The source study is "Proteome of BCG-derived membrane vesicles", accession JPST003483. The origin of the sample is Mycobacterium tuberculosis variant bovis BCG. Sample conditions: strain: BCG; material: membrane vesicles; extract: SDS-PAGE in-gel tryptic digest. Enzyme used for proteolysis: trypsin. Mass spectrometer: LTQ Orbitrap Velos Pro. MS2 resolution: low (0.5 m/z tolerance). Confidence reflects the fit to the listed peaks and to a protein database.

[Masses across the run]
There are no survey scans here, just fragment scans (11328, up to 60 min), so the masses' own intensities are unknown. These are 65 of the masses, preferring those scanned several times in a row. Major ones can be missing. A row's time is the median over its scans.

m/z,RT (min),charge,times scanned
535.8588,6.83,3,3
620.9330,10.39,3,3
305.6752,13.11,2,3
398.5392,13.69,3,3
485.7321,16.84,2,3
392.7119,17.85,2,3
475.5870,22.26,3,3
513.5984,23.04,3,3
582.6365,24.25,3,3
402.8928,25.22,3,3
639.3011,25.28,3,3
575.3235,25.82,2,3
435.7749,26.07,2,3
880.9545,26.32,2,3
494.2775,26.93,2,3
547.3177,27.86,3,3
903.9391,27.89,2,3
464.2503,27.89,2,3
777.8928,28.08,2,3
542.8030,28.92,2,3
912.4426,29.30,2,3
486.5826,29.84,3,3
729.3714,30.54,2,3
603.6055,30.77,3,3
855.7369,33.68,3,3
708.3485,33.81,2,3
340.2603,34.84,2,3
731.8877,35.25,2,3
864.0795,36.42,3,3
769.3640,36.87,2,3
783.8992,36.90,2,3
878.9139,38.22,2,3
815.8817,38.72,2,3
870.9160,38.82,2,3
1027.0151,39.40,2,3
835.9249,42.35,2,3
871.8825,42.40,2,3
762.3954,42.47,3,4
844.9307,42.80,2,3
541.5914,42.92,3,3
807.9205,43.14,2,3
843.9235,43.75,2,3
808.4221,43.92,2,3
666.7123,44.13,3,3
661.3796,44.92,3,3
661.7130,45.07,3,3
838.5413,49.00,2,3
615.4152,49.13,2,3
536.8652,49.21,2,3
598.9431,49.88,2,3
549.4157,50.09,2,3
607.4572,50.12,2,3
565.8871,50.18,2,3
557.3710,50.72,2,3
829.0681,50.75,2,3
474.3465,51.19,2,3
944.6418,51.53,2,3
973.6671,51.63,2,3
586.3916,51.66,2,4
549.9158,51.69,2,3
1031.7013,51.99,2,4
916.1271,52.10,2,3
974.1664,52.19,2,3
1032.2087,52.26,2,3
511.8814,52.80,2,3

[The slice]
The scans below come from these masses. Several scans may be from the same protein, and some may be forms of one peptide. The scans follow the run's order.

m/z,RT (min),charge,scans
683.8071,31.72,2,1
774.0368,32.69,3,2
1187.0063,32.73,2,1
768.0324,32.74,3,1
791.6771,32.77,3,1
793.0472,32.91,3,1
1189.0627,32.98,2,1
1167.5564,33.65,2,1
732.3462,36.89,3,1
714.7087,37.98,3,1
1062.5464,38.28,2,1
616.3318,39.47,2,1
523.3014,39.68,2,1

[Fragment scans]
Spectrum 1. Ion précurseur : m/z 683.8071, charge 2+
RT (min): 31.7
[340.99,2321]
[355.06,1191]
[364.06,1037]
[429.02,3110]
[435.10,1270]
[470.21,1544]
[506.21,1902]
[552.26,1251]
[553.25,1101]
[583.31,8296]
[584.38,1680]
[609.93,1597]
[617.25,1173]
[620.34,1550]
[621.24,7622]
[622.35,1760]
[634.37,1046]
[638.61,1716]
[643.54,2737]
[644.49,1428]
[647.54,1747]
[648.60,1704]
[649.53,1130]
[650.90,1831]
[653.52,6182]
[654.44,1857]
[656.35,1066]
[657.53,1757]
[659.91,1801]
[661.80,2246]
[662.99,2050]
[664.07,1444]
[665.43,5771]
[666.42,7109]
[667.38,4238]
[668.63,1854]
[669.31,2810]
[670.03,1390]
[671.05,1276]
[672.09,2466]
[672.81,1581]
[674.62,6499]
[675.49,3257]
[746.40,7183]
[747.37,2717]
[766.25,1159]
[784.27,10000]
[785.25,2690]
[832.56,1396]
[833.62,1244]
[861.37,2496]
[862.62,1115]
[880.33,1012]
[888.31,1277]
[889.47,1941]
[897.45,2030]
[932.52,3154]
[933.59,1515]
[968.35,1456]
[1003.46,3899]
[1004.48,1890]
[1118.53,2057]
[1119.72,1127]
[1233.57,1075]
Fragment assignments: {"364.06": "y3 +DDD", "435.10": "y4 +A", "506.21": "y5 +A", "621.24": "y6 +D", "784.27": "y7 +Y", "897.45": "y8 +L", "968.35": "y9 +A", "470.21": "b5", "583.31": "b6 +L", "746.40": "b7 +Y", "861.37": "b8 +D", "932.52": "b9 +A", "1003.46": "b10 +A", "1118.53": "b11 +D", "1233.57": "b12 +D", "766.25": "y7-18", "674.62": "p-18^2", "584.38": "b6 isotope", "622.35": "y6 isotope", "747.37": "b7 isotope", "785.25": "y7 isotope", "933.59": "b9 isotope", "1004.48": "b10 isotope", "1119.72": "b11 isotope"}
Best candidate: VAVEALYDAADDD (secure, 99%)
Protein: Proteasome subunit beta (prcB, P9WHT9)

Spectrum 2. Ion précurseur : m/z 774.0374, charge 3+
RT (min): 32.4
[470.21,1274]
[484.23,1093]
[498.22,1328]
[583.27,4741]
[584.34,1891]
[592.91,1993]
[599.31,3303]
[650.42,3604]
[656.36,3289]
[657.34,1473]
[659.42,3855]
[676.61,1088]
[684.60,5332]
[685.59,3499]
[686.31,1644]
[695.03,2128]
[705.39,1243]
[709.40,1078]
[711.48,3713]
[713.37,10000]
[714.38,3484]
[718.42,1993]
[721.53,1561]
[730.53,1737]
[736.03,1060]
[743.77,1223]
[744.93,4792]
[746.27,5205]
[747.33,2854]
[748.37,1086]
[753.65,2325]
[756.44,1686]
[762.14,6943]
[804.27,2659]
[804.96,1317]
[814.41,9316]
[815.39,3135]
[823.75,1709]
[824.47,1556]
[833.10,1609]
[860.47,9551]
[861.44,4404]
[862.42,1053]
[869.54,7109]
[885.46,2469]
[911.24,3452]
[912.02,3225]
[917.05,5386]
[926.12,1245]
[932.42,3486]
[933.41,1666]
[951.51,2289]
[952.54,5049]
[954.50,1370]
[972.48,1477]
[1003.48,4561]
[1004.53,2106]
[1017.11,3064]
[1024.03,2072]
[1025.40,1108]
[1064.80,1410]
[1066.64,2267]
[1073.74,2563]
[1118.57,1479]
Compared with scan 1, the neutral mass is about 953.49 Da heavier. Shared peaks include scan 1's b5, b6, b9, b10 and b11.
Fragment assignments: {"599.31": "y5", "656.36": "y6 +G", "713.37": "y7 +G", "814.41": "y8 +T", "885.46": "y9 +A", "972.48": "y10 +S", "659.42": "y13^2 +DDD", "695.03": "y14^2 +A", "730.53": "y15^2 +A", "869.54": "y17^2 +YD", "926.12": "y18^2 +L", "470.21": "b5", "583.27": "b6 +L", "932.42": "b9 +YDA", "1003.48": "b10 +A", "1118.57": "b11 +D", "804.27": "b16^2", "833.10": "b17^2 +G", "1024.03": "b21^2", "1073.74": "b22^2 +V", "484.23": "y4-18", "954.50": "y10-18", "709.40": "b14-18^2", "744.93": "b15-18^2", "718.42": "b14^2 or a7", "584.34": "b6 isotope", "657.34": "y6 isotope", "714.38": "y7 isotope", "815.39": "y8 isotope", "933.41": "b9 isotope", "1004.53": "b10 isotope"}
Best candidate: VAVEALYDAADDDSATGGPDLVR (secure, 99%)
Protein: Proteasome subunit beta (prcB, P9WHT9)

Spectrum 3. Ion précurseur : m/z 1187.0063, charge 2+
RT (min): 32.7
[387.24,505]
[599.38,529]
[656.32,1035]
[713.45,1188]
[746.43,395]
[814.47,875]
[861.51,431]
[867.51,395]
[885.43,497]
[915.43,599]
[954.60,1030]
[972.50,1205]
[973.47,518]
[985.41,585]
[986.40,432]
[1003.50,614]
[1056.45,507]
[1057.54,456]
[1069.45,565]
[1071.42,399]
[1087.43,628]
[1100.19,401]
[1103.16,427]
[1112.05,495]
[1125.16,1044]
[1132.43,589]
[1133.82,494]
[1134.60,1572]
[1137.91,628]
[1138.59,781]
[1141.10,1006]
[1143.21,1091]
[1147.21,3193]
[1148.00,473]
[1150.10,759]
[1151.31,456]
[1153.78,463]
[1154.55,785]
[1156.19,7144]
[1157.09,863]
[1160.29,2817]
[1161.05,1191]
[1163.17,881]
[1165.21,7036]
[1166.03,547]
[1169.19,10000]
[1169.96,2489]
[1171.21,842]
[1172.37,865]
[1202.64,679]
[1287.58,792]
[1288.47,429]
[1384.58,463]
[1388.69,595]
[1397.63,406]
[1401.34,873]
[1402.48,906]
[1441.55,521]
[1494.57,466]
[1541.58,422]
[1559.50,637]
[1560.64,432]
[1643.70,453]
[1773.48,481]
Compared with scan 2, this peptide measures about 52.91 Da heavier. The peaks in common include that scan's y5, y6, y7, y8, y9 and y10. Moved by the same mass: scan 2's b9 to 985.41, b10 to 1056.45.
Fragment assignments: {"387.24": "y3 +LVR", "599.38": "y5 +PD", "656.32": "y6 +G", "713.45": "y7 +G", "814.47": "y8 +T", "885.43": "y9 +A", "972.50": "y10 +S", "1087.43": "y11 +D", "1202.64": "y12 +D", "1388.69": "y14 +AD", "746.43": "b7", "985.41": "b9 +D[+52.9115]A", "1056.45": "b10 +A", "1401.34": "b13 +DDD", "1559.50": "b15 +SA", "867.51": "y9-18", "954.60": "y10-18", "1069.45": "y11-18", "1441.55": "y15-18", "1773.48": "y17-17", "1541.58": "b15-18", "973.47": "y10 isotope", "986.40": "b9 isotope", "1402.48": "b13 isotope", "1560.64": "b15 isotope"}
Best candidate: VAVEALYDAADDDSATGGPDLVR with an iron(III) ion in place of three protons (+52.911 Da); the site is not settled (probable, 90%)
Protein: Proteasome subunit beta (prcB, P9WHT9)

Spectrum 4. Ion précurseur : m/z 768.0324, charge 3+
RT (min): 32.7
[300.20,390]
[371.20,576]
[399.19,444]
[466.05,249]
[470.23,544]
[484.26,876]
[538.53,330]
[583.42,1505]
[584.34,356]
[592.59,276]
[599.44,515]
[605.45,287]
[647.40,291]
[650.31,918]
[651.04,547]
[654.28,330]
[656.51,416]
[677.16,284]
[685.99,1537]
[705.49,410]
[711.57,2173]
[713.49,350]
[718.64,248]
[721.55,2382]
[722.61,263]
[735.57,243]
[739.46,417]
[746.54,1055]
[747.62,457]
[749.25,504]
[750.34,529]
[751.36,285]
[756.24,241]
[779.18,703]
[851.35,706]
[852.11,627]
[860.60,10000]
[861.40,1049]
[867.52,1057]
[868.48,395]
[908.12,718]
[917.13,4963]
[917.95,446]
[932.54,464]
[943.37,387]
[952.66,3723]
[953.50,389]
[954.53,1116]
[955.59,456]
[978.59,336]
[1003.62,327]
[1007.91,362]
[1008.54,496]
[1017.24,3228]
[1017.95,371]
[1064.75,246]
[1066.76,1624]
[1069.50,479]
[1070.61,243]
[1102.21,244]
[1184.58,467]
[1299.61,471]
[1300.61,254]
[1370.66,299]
Compared with scan 2, the neutral mass is about 18.02 Da lighter. Shared peaks include that scan's b5, b6, b9, b10, y5, y6 and y7. Moved by the same mass, divided by the ion's charge: scan 2's y9 to 867.52, y10 to 954.53, y13^2 to 650.31, y14^2 to 685.99, y15^2 to 721.55.
Fragment assignments: {"599.44": "y5", "300.20": "y5^2", "656.51": "y6 +G", "713.49": "y7 +G", "867.52": "y9 +AT[-18.0106]", "954.53": "y10 +S", "1069.50": "y11 +D", "1184.58": "y12 +D", "1299.61": "y13 +D", "650.31": "y13^2", "1370.66": "y14 +A", "685.99": "y14^2", "721.55": "y15^2 +A", "860.60": "y17^2 +YD", "917.13": "y18^2 +L", "952.66": "y19^2 +A", "1017.24": "y20^2 +E", "1066.76": "y21^2 +V", "1102.21": "y22^2 +A", "399.19": "b4", "470.23": "b5 +A", "583.42": "b6 +L", "746.54": "b7 +Y", "932.54": "b9 +DA", "1003.62": "b10 +A", "484.26": "y4-18", "584.34": "b6 isotope", "747.62": "b7 isotope", "868.48": "y9 isotope", "955.59": "y10 isotope", "1070.61": "y11 isotope", "1300.61": "y13 isotope"}
Best candidate: VAVEALYDAADDDSAT[-18.0106]GGPDLVR (favoured, 65%) or VAVEALYDAADDDS[-18.0106]ATGGPDLVR (outside chance, 10%) or VAVEALYDAADDD[-18.0106]SATGGPDLVR (outside chance, 5%)
The fragments leave the site open.
Protein: Proteasome subunit beta (prcB, P9WHT9)

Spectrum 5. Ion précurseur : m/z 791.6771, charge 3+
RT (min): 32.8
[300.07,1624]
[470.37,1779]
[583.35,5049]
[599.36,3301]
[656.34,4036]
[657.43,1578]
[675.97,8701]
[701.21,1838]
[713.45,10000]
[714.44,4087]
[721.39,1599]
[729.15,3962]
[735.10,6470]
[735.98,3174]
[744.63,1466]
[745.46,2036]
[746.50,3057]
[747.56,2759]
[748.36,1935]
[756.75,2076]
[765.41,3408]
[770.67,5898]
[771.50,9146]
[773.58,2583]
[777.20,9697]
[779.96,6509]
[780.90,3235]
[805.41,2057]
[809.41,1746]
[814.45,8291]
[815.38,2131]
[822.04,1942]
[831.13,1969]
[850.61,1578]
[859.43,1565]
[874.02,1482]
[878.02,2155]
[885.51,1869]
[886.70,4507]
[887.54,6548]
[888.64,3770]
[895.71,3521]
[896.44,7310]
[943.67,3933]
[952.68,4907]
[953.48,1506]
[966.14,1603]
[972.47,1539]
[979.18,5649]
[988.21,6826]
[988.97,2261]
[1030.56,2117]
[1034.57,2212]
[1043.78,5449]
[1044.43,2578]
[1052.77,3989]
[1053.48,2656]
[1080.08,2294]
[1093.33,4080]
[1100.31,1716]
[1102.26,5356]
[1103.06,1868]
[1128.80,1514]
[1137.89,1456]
Same neutral mass as scan 3, in a different charge state and at about the same time. A modification may sit on another residue here, which would move the fragments between the two sites. Shared peaks include scan 3's b7, y5, y6, y7, y9 and y10.
Fragment assignments: {"599.36": "y5", "656.34": "y6 +G", "713.45": "y7 +G", "885.51": "y9 +AT", "972.47": "y10 +S", "721.39": "y14^2", "756.75": "y15^2 +A", "895.71": "y17^2 +YD", "952.68": "y18^2 +L", "988.21": "y19^2 +A", "1052.77": "y20^2 +E", "1102.26": "y21^2 +V", "1137.89": "y22^2 +A", "470.37": "b5", "583.35": "b6 +L", "746.50": "b7 +Y", "701.21": "b13^2", "744.63": "b14^2 +S", "831.13": "b16^2 +AT", "859.43": "b17^2 +G", "1100.31": "b22^2", "805.41": "y16-18^2", "771.50": "b15-18^2", "822.04": "b16-18^2", "850.61": "b17-18^2", "814.45": "y8 or y16^2", "657.43": "y6 isotope", "714.44": "y7 isotope"}
Best candidate: VAVEALYDAADDDSATGGPDLVR, carrying an iron(III) ion in place of three protons (+52.911 Da) at an undetermined site (probable, 90%)
Protein: Proteasome subunit beta (prcB, P9WHT9)

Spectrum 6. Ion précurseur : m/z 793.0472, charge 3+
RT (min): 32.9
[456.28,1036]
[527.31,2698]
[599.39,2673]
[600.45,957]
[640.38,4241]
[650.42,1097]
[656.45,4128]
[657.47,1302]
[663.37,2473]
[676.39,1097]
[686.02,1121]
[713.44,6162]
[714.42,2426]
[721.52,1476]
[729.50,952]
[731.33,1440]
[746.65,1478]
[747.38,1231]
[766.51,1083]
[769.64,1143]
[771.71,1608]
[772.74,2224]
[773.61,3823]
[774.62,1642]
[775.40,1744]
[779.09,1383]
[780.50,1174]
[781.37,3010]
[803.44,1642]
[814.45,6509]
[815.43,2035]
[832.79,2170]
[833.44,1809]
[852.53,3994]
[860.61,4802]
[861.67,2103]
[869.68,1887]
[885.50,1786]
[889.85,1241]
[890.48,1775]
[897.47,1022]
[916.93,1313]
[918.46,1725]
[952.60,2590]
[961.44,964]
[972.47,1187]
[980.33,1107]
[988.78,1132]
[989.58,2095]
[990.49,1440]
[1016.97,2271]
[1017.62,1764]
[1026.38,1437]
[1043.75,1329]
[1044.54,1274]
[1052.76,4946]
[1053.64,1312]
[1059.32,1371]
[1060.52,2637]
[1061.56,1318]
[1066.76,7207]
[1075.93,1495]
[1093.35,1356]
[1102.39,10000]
Relative to scan 2, the neutral mass is about 57.03 Da heavier. Recurring here: that scan's y5, y6, y7, y8, y9, y10 and y17^2. Shifted by that mass, divided by the ion's charge: that scan's b5 to 527.31, b6 to 640.38, b9 to 989.58, b10 to 1060.52, b21^2 to 1052.76.
Fragment assignments: {"599.39": "y5", "656.45": "y6 +G", "713.44": "y7 +G", "814.45": "y8 +T", "885.50": "y9 +A", "972.47": "y10 +S", "869.68": "y17^2", "961.44": "y19^2 +AL", "456.28": "b4", "527.31": "b5 +A", "640.38": "b6 +L", "803.44": "b7 +Y", "918.46": "b8 +D", "989.58": "b9 +A", "1060.52": "b10 +A", "889.85": "b18^2", "1052.76": "b21^2 +PDL", "1102.39": "b22^2 +V", "773.61": "b15-18^2", "852.53": "b17-18^2", "600.45": "y5 isotope", "657.47": "y6 isotope", "714.42": "y7 isotope", "815.43": "y8 isotope", "990.49": "b9 isotope", "1061.56": "b10 isotope"}
Best candidate: [+57.0215]-VAVEALYDAADDDSATGGPDLVR (favoured, 65%)
Protein: Proteasome subunit beta (prcB, P9WHT9), if the peptide is right

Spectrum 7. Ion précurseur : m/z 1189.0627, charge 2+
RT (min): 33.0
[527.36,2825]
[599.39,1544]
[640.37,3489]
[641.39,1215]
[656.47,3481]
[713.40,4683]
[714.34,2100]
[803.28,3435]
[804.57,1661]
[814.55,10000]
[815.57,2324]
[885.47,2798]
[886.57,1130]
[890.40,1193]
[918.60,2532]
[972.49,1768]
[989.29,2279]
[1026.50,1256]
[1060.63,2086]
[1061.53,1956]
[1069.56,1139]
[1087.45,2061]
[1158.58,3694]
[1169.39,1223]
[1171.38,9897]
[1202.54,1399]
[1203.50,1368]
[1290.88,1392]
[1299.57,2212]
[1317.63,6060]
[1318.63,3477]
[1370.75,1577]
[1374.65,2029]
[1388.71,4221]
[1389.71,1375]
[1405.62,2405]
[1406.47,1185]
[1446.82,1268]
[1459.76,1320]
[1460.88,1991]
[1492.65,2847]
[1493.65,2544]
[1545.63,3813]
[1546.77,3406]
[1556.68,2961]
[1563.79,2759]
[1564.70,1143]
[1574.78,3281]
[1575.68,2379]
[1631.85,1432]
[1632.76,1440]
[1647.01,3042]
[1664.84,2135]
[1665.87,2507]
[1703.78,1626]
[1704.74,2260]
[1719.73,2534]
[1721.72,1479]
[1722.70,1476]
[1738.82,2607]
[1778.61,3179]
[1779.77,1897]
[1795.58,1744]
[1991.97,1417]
Against scan 2, this peptide measures about 57.02 Da heavier. The peaks in common include that scan's y5, y6, y7, y8, y9 and y10. Shifted by that mass: scan 2's b5 to 527.36, b6 to 640.37, b10 to 1060.63.
Fragment assignments: {"599.39": "y5", "656.47": "y6 +G", "713.40": "y7 +G", "814.55": "y8 +T", "885.47": "y9 +A", "972.49": "y10 +S", "1087.45": "y11 +D", "1202.54": "y12 +D", "1317.63": "y13 +D", "1388.71": "y14 +A", "1459.76": "y15 +A", "1574.78": "y16 +D", "527.36": "b5", "640.37": "b6 +L", "803.28": "b7 +Y", "918.60": "b8 +D", "1060.63": "b10 +AA", "1290.88": "b12 +DD", "1405.62": "b13 +D", "1492.65": "b14 +S", "1563.79": "b15 +A", "1664.84": "b16 +T", "1721.72": "b17 +G", "1778.61": "b18 +G", "1069.56": "y11-18", "1299.57": "y13-18", "1370.75": "y14-18", "1556.68": "y16-18", "1719.73": "y17-18", "1545.63": "b15-18", "1703.78": "b17-18", "890.40": "a8", "641.39": "b6 isotope", "714.34": "y7 isotope", "815.57": "y8 isotope", "886.57": "y9 isotope", "1318.63": "y13 isotope", "1389.71": "y14 isotope", "1406.47": "b13 isotope", "1493.65": "b14 isotope", "1546.77": "b15-18 isotope", "1564.70": "b15 isotope", "1575.68": "y16 isotope", "1665.87": "b16 isotope", "1722.70": "b17 isotope", "1779.77": "b18 isotope"}
Best candidate: [+57.0215]-VAVEALYDAADDDSATGGPDLVR (favoured, 75%)
Protein: Proteasome subunit beta (prcB, P9WHT9), if the peptide is right

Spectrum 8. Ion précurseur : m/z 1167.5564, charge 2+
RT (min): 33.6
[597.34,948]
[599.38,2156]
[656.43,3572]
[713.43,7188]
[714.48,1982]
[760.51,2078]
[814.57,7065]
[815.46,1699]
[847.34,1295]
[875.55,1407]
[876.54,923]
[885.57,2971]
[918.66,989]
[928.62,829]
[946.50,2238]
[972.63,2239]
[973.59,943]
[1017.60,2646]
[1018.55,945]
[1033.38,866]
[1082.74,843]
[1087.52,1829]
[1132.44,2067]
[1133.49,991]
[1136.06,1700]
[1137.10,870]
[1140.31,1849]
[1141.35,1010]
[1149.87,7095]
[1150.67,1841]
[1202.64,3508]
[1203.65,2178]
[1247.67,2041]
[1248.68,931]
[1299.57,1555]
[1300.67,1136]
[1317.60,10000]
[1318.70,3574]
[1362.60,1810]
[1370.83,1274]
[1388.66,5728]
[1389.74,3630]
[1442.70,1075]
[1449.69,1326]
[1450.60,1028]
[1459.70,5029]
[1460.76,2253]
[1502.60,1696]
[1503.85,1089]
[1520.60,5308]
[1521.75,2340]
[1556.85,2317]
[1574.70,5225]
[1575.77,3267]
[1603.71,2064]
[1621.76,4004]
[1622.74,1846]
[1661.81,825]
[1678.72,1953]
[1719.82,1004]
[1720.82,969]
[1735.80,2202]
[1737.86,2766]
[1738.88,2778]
Against scan 2, the neutral mass is about 14.01 Da heavier. Shared peaks include that scan's y5, y6, y7, y8, y9 and y10. Shifted by that mass: scan 2's b6 to 597.34, b9 to 946.50, b10 to 1017.60, b11 to 1132.44.
Fragment assignments: {"599.38": "y5", "656.43": "y6 +G", "713.43": "y7 +G", "814.57": "y8 +T", "885.57": "y9 +A", "972.63": "y10 +S", "1087.52": "y11 +D", "1202.64": "y12 +D", "1317.60": "y13 +D", "1388.66": "y14 +A", "1459.70": "y15 +A", "1574.70": "y16 +D", "1737.86": "y17 +Y", "1082.74": "y21^2", "597.34": "b6", "760.51": "b7 +Y", "875.55": "b8 +D", "946.50": "b9 +A", "1017.60": "b10 +A", "1132.44": "b11 +D", "1247.67": "b12 +D", "1362.60": "b13 +D", "1449.69": "b14 +S", "1520.60": "b15 +A", "1621.76": "b16 +T", "1678.72": "b17 +G", "1735.80": "b18 +G", "1299.57": "y13-18", "1442.70": "y15-17", "1719.82": "y17-18", "1502.60": "b15-18", "1603.71": "b16-18", "714.48": "y7 isotope", "815.46": "y8 isotope", "876.54": "b8 isotope", "973.59": "y10 isotope", "1018.55": "b10 isotope", "1133.49": "b11 isotope", "1203.65": "y12 isotope", "1248.68": "b12 isotope", "1300.67": "y13-18 isotope", "1318.70": "y13 isotope", "1389.74": "y14 isotope", "1450.60": "b14 isotope", "1460.76": "y15 isotope", "1521.75": "b15 isotope", "1575.77": "y16 isotope", "1622.74": "b16 isotope", "1720.82": "y17-18 isotope", "1738.88": "y17 isotope"}
Best candidate: VAVE[+14.0157]ALYDAADDDSATGGPDLVR (probable, 85%)
Protein: Proteasome subunit beta (prcB, P9WHT9)

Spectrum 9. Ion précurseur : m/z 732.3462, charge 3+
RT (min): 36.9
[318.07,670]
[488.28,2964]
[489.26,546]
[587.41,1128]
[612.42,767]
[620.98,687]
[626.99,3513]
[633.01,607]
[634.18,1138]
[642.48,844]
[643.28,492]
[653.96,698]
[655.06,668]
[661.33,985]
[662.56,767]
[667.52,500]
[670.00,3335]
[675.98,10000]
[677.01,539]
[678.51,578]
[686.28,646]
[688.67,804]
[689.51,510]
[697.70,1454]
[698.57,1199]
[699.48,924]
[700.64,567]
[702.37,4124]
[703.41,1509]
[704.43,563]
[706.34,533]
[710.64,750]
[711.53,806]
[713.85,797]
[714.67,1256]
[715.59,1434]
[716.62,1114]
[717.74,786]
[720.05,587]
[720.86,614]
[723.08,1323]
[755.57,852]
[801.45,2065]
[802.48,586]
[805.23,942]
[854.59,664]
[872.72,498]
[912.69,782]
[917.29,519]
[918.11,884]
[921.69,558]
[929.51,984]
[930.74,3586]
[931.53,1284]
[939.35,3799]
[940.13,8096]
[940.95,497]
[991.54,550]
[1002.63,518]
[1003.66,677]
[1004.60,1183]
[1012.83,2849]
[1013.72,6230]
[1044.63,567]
Fragment assignments: {"488.28": "y4", "702.37": "y6 +DV", "801.45": "y7 +V", "929.51": "y9 +GA", "1044.63": "y10 +D", "642.48": "y12^2 +D[+52.9115]A", "755.57": "y14^2 +II", "939.35": "y18^2", "1012.83": "y19^2 +F", "912.69": "b9", "697.70": "b14^2", "587.41": "y5 or b6", "805.23": "y15^2 or b16^2", "489.26": "y4 isotope", "703.41": "y6 isotope", "802.48": "y7 isotope"}
Best candidate: GIFPTAVIIDADGAVDVPESR plus an iron(III) ion in place of three protons (+52.911 Da), site not determined (probable, 90%)
Protein: Proteasome subunit beta (prcB, P9WHT9)

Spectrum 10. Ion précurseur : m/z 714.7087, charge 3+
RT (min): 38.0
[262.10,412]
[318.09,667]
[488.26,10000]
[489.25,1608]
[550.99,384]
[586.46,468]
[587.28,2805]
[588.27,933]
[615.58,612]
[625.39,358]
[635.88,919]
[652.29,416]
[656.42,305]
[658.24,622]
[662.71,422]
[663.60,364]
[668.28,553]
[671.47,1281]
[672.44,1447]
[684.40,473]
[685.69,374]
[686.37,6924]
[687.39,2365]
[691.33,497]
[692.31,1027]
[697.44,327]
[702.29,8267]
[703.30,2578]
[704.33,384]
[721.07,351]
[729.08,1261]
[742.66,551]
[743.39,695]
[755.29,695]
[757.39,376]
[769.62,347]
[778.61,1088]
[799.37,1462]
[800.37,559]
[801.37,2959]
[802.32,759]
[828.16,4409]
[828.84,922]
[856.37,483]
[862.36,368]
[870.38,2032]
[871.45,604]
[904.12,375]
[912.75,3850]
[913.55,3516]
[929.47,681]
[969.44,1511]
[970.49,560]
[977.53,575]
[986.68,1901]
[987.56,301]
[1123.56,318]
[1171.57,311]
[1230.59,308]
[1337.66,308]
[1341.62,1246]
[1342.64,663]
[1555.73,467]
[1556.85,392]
Relative to scan 9, this peptide measures about 52.91 Da lighter. Recurring here: that scan's y4, y6, y7 and y9. Moved by the same mass, divided by the ion's charge: scan 9's b14^2 to 671.47, y14^2 to 729.08, y18^2 to 912.75, y19^2 to 986.68.
Fragment assignments: {"262.10": "y2 +SR", "488.26": "y4 +PE", "702.29": "y6 +DV", "801.37": "y7 +V", "929.47": "y9 +GA", "1230.59": "y12 +DAD", "672.44": "y13^2 +I", "729.08": "y14^2 +I", "912.75": "y18^2", "986.68": "y19^2 +F", "318.09": "b3 +GIF", "686.37": "b7", "799.37": "b8 +I", "635.88": "b13^2", "1341.62": "b14 +A", "671.47": "b14^2", "721.07": "b15^2 +V", "828.16": "b17^2 +DV", "904.12": "y18-18^2", "977.53": "y19-18^2", "668.28": "b7-18", "587.28": "y5 or b6", "778.61": "y15^2 or b16^2", "489.25": "y4 isotope", "687.39": "b7 isotope", "703.30": "y6 isotope", "800.37": "b8 isotope", "802.32": "y7 isotope", "1342.64": "b14 isotope"}
Best candidate: GIFPTAVIIDADGAVDVPESR (secure, 99%)
Protein: Proteasome subunit beta (prcB, P9WHT9)

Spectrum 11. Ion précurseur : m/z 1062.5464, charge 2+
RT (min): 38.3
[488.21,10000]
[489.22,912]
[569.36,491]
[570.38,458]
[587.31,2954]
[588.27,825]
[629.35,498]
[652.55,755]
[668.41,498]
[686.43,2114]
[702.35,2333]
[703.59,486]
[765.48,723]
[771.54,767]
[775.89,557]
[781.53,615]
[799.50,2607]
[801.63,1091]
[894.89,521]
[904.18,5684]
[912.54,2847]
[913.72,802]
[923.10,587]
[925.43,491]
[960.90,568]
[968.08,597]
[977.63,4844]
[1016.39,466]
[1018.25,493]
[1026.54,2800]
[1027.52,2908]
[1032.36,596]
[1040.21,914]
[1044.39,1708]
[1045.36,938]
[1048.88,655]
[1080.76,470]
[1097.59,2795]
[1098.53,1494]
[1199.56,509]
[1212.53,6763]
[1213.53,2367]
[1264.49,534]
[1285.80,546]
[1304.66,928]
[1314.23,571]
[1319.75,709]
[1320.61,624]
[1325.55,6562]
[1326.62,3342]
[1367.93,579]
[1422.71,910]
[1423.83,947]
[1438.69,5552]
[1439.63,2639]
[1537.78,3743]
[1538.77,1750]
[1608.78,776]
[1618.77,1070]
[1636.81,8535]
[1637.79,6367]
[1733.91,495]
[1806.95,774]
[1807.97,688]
Fragment assignments: {"488.21": "y4", "702.35": "y6 +DV", "1026.54": "y10", "1097.59": "y11 +A", "1212.53": "y12 +D", "1325.55": "y13 +I", "1438.69": "y14 +I", "1537.78": "y15 +V", "1608.78": "y16 +A", "1806.95": "y18 +PT", "904.18": "y18^2", "977.63": "y19^2 +F", "686.43": "b7", "799.50": "b8 +I", "912.54": "b9 +I", "1027.52": "b10 +D", "1422.71": "b15", "1636.81": "b17 +DV", "1733.91": "b18 +P", "668.41": "b7-18", "781.53": "b8-18", "1618.77": "b17-18", "771.54": "a8", "587.31": "y5 or b6", "489.22": "y4 isotope", "913.72": "b9 isotope", "1213.53": "y12 isotope", "1326.62": "y13 isotope", "1423.83": "b15 isotope", "1439.63": "y14 isotope", "1538.77": "y15 isotope", "1637.79": "b17 isotope", "1807.97": "y18 isotope"}
Best candidate: GIFPTAVIIDAD[-18.0106]GAVDVPESR (uncertain, 40%) or GIFPTAVIIDADGAVD[-18.0106]VPESR (outside chance, 15%)
The fragments leave the site open.
Protein: Proteasome subunit beta (prcB, P9WHT9), if the peptide is right

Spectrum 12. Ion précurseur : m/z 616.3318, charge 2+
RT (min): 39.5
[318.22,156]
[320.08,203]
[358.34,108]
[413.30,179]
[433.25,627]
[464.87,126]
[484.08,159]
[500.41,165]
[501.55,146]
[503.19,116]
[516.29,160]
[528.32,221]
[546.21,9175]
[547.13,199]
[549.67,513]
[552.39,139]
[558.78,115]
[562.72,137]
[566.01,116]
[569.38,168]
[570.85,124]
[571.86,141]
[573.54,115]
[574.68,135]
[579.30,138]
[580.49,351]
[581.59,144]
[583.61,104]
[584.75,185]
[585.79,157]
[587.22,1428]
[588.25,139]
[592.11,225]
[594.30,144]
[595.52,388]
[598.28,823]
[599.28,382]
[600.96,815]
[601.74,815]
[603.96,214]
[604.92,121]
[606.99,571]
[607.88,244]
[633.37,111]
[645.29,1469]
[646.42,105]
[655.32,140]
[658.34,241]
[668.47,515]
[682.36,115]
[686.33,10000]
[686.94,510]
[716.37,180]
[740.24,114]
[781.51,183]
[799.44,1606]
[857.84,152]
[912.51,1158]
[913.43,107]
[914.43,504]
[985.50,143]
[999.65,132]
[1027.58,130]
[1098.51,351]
Against scan 10, this peptide measures about 910.46 Da lighter. The peaks in common include that scan's b7 and b8. Moved by the same mass: that scan's y12 to 320.08 (y3 here).
Fragment assignments: {"320.08": "y3 +DAD", "433.25": "y4 +I", "546.21": "y5 +I", "645.29": "y6 +V", "914.43": "y9 +PTA", "587.22": "b6", "686.33": "b7 +V", "799.44": "b8 +I", "912.51": "b9 +I", "1098.51": "b11 +DA", "528.32": "y5-18", "668.47": "b7-18", "658.34": "a7", "547.13": "y5 isotope", "588.25": "b6 isotope", "646.42": "y6 isotope", "913.43": "b9 isotope"}
Best candidate: GIFPTAVIIDAD (secure, 99%)
Protein: Proteasome subunit beta (prcB, P9WHT9)

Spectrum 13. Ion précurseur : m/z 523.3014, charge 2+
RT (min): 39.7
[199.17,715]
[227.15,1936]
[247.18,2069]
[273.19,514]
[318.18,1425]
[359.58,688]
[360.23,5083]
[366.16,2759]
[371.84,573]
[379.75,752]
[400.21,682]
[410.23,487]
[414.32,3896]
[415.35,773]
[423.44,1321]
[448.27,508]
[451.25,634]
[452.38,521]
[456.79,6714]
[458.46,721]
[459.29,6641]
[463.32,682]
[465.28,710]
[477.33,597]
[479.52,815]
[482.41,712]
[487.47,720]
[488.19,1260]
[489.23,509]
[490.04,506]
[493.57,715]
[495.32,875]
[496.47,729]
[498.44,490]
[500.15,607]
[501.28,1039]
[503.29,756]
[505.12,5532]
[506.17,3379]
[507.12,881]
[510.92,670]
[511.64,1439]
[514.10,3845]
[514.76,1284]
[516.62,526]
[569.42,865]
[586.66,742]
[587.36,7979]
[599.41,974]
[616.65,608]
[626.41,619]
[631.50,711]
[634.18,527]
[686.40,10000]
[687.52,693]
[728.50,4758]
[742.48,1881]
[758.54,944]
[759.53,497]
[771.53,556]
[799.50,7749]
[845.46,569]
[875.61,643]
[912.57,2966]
Relative to scan 12, this peptide measures about 186.06 Da lighter. Recurring here: scan 12's b6, b7, b8 and b9. Shifted by that mass: scan 12's y4 to 247.18 (y2 here), y5 to 360.23 (y3 here), y6 to 459.29 (y4 here), y9 to 728.50 (y7 here).
Fragment assignments: {"247.18": "y2 +ID", "360.23": "y3 +I", "459.29": "y4 +V", "631.50": "y6 +TA", "728.50": "y7 +P", "875.61": "y8 +F", "318.18": "b3 +GIF", "587.36": "b6 +PTA", "686.40": "b7 +V", "799.50": "b8 +I", "912.57": "b9 +I", "771.53": "a8", "514.10": "p-18^2", "687.52": "b7 isotope"}
Best candidate: GIFPTAVIID (secure, 99%)
Protein: Proteasome subunit beta (prcB, P9WHT9)

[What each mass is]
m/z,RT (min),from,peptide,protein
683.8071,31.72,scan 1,VAVEALYDAADDD,prcB
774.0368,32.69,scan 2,VAVEALYDAADDDSATGGPDLVR,prcB
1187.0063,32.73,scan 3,"VAVEALYDAADDDSATGGPDLVR and an iron(III) ion in place of three protons (+52.911 Da), position not fixed by the fragments",prcB
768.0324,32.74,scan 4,VAVEALYDAADDDSAT[-18.0106]GGPDLVR (site uncertain),prcB
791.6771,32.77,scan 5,VAVEALYDAADDDSATGGPDLVR with an iron(III) ion in place of three protons (+52.911 Da); the site is not settled,prcB
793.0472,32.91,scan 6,[+57.0215]-VAVEALYDAADDDSATGGPDLVR (uncertain),"prcB, if the peptide is right"
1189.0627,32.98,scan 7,[+57.0215]-VAVEALYDAADDDSATGGPDLVR (uncertain),"prcB, if the peptide is right"
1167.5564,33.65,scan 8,VAVE[+14.0157]ALYDAADDDSATGGPDLVR,prcB
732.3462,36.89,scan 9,GIFPTAVIIDADGAVDVPESR with an iron(III) ion in place of three protons (+52.911 Da); the site is not settled,prcB
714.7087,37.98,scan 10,GIFPTAVIIDADGAVDVPESR,prcB
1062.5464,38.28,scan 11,GIFPTAVIIDAD[-18.0106]GAVDVPESR (only a guess),"prcB, if the peptide is right"
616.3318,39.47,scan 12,GIFPTAVIIDAD,prcB
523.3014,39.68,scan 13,GIFPTAVIID,prcB

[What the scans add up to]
- Scans 1, 2, 3, 4, 5, 8, 9, 10, 12 and 13: 5 peptides of Proteasome subunit beta (prcB, P9WHT9). These scans cover residues 223-266 of its 291 residues. Scans 6, 7 and 11 may belong here too.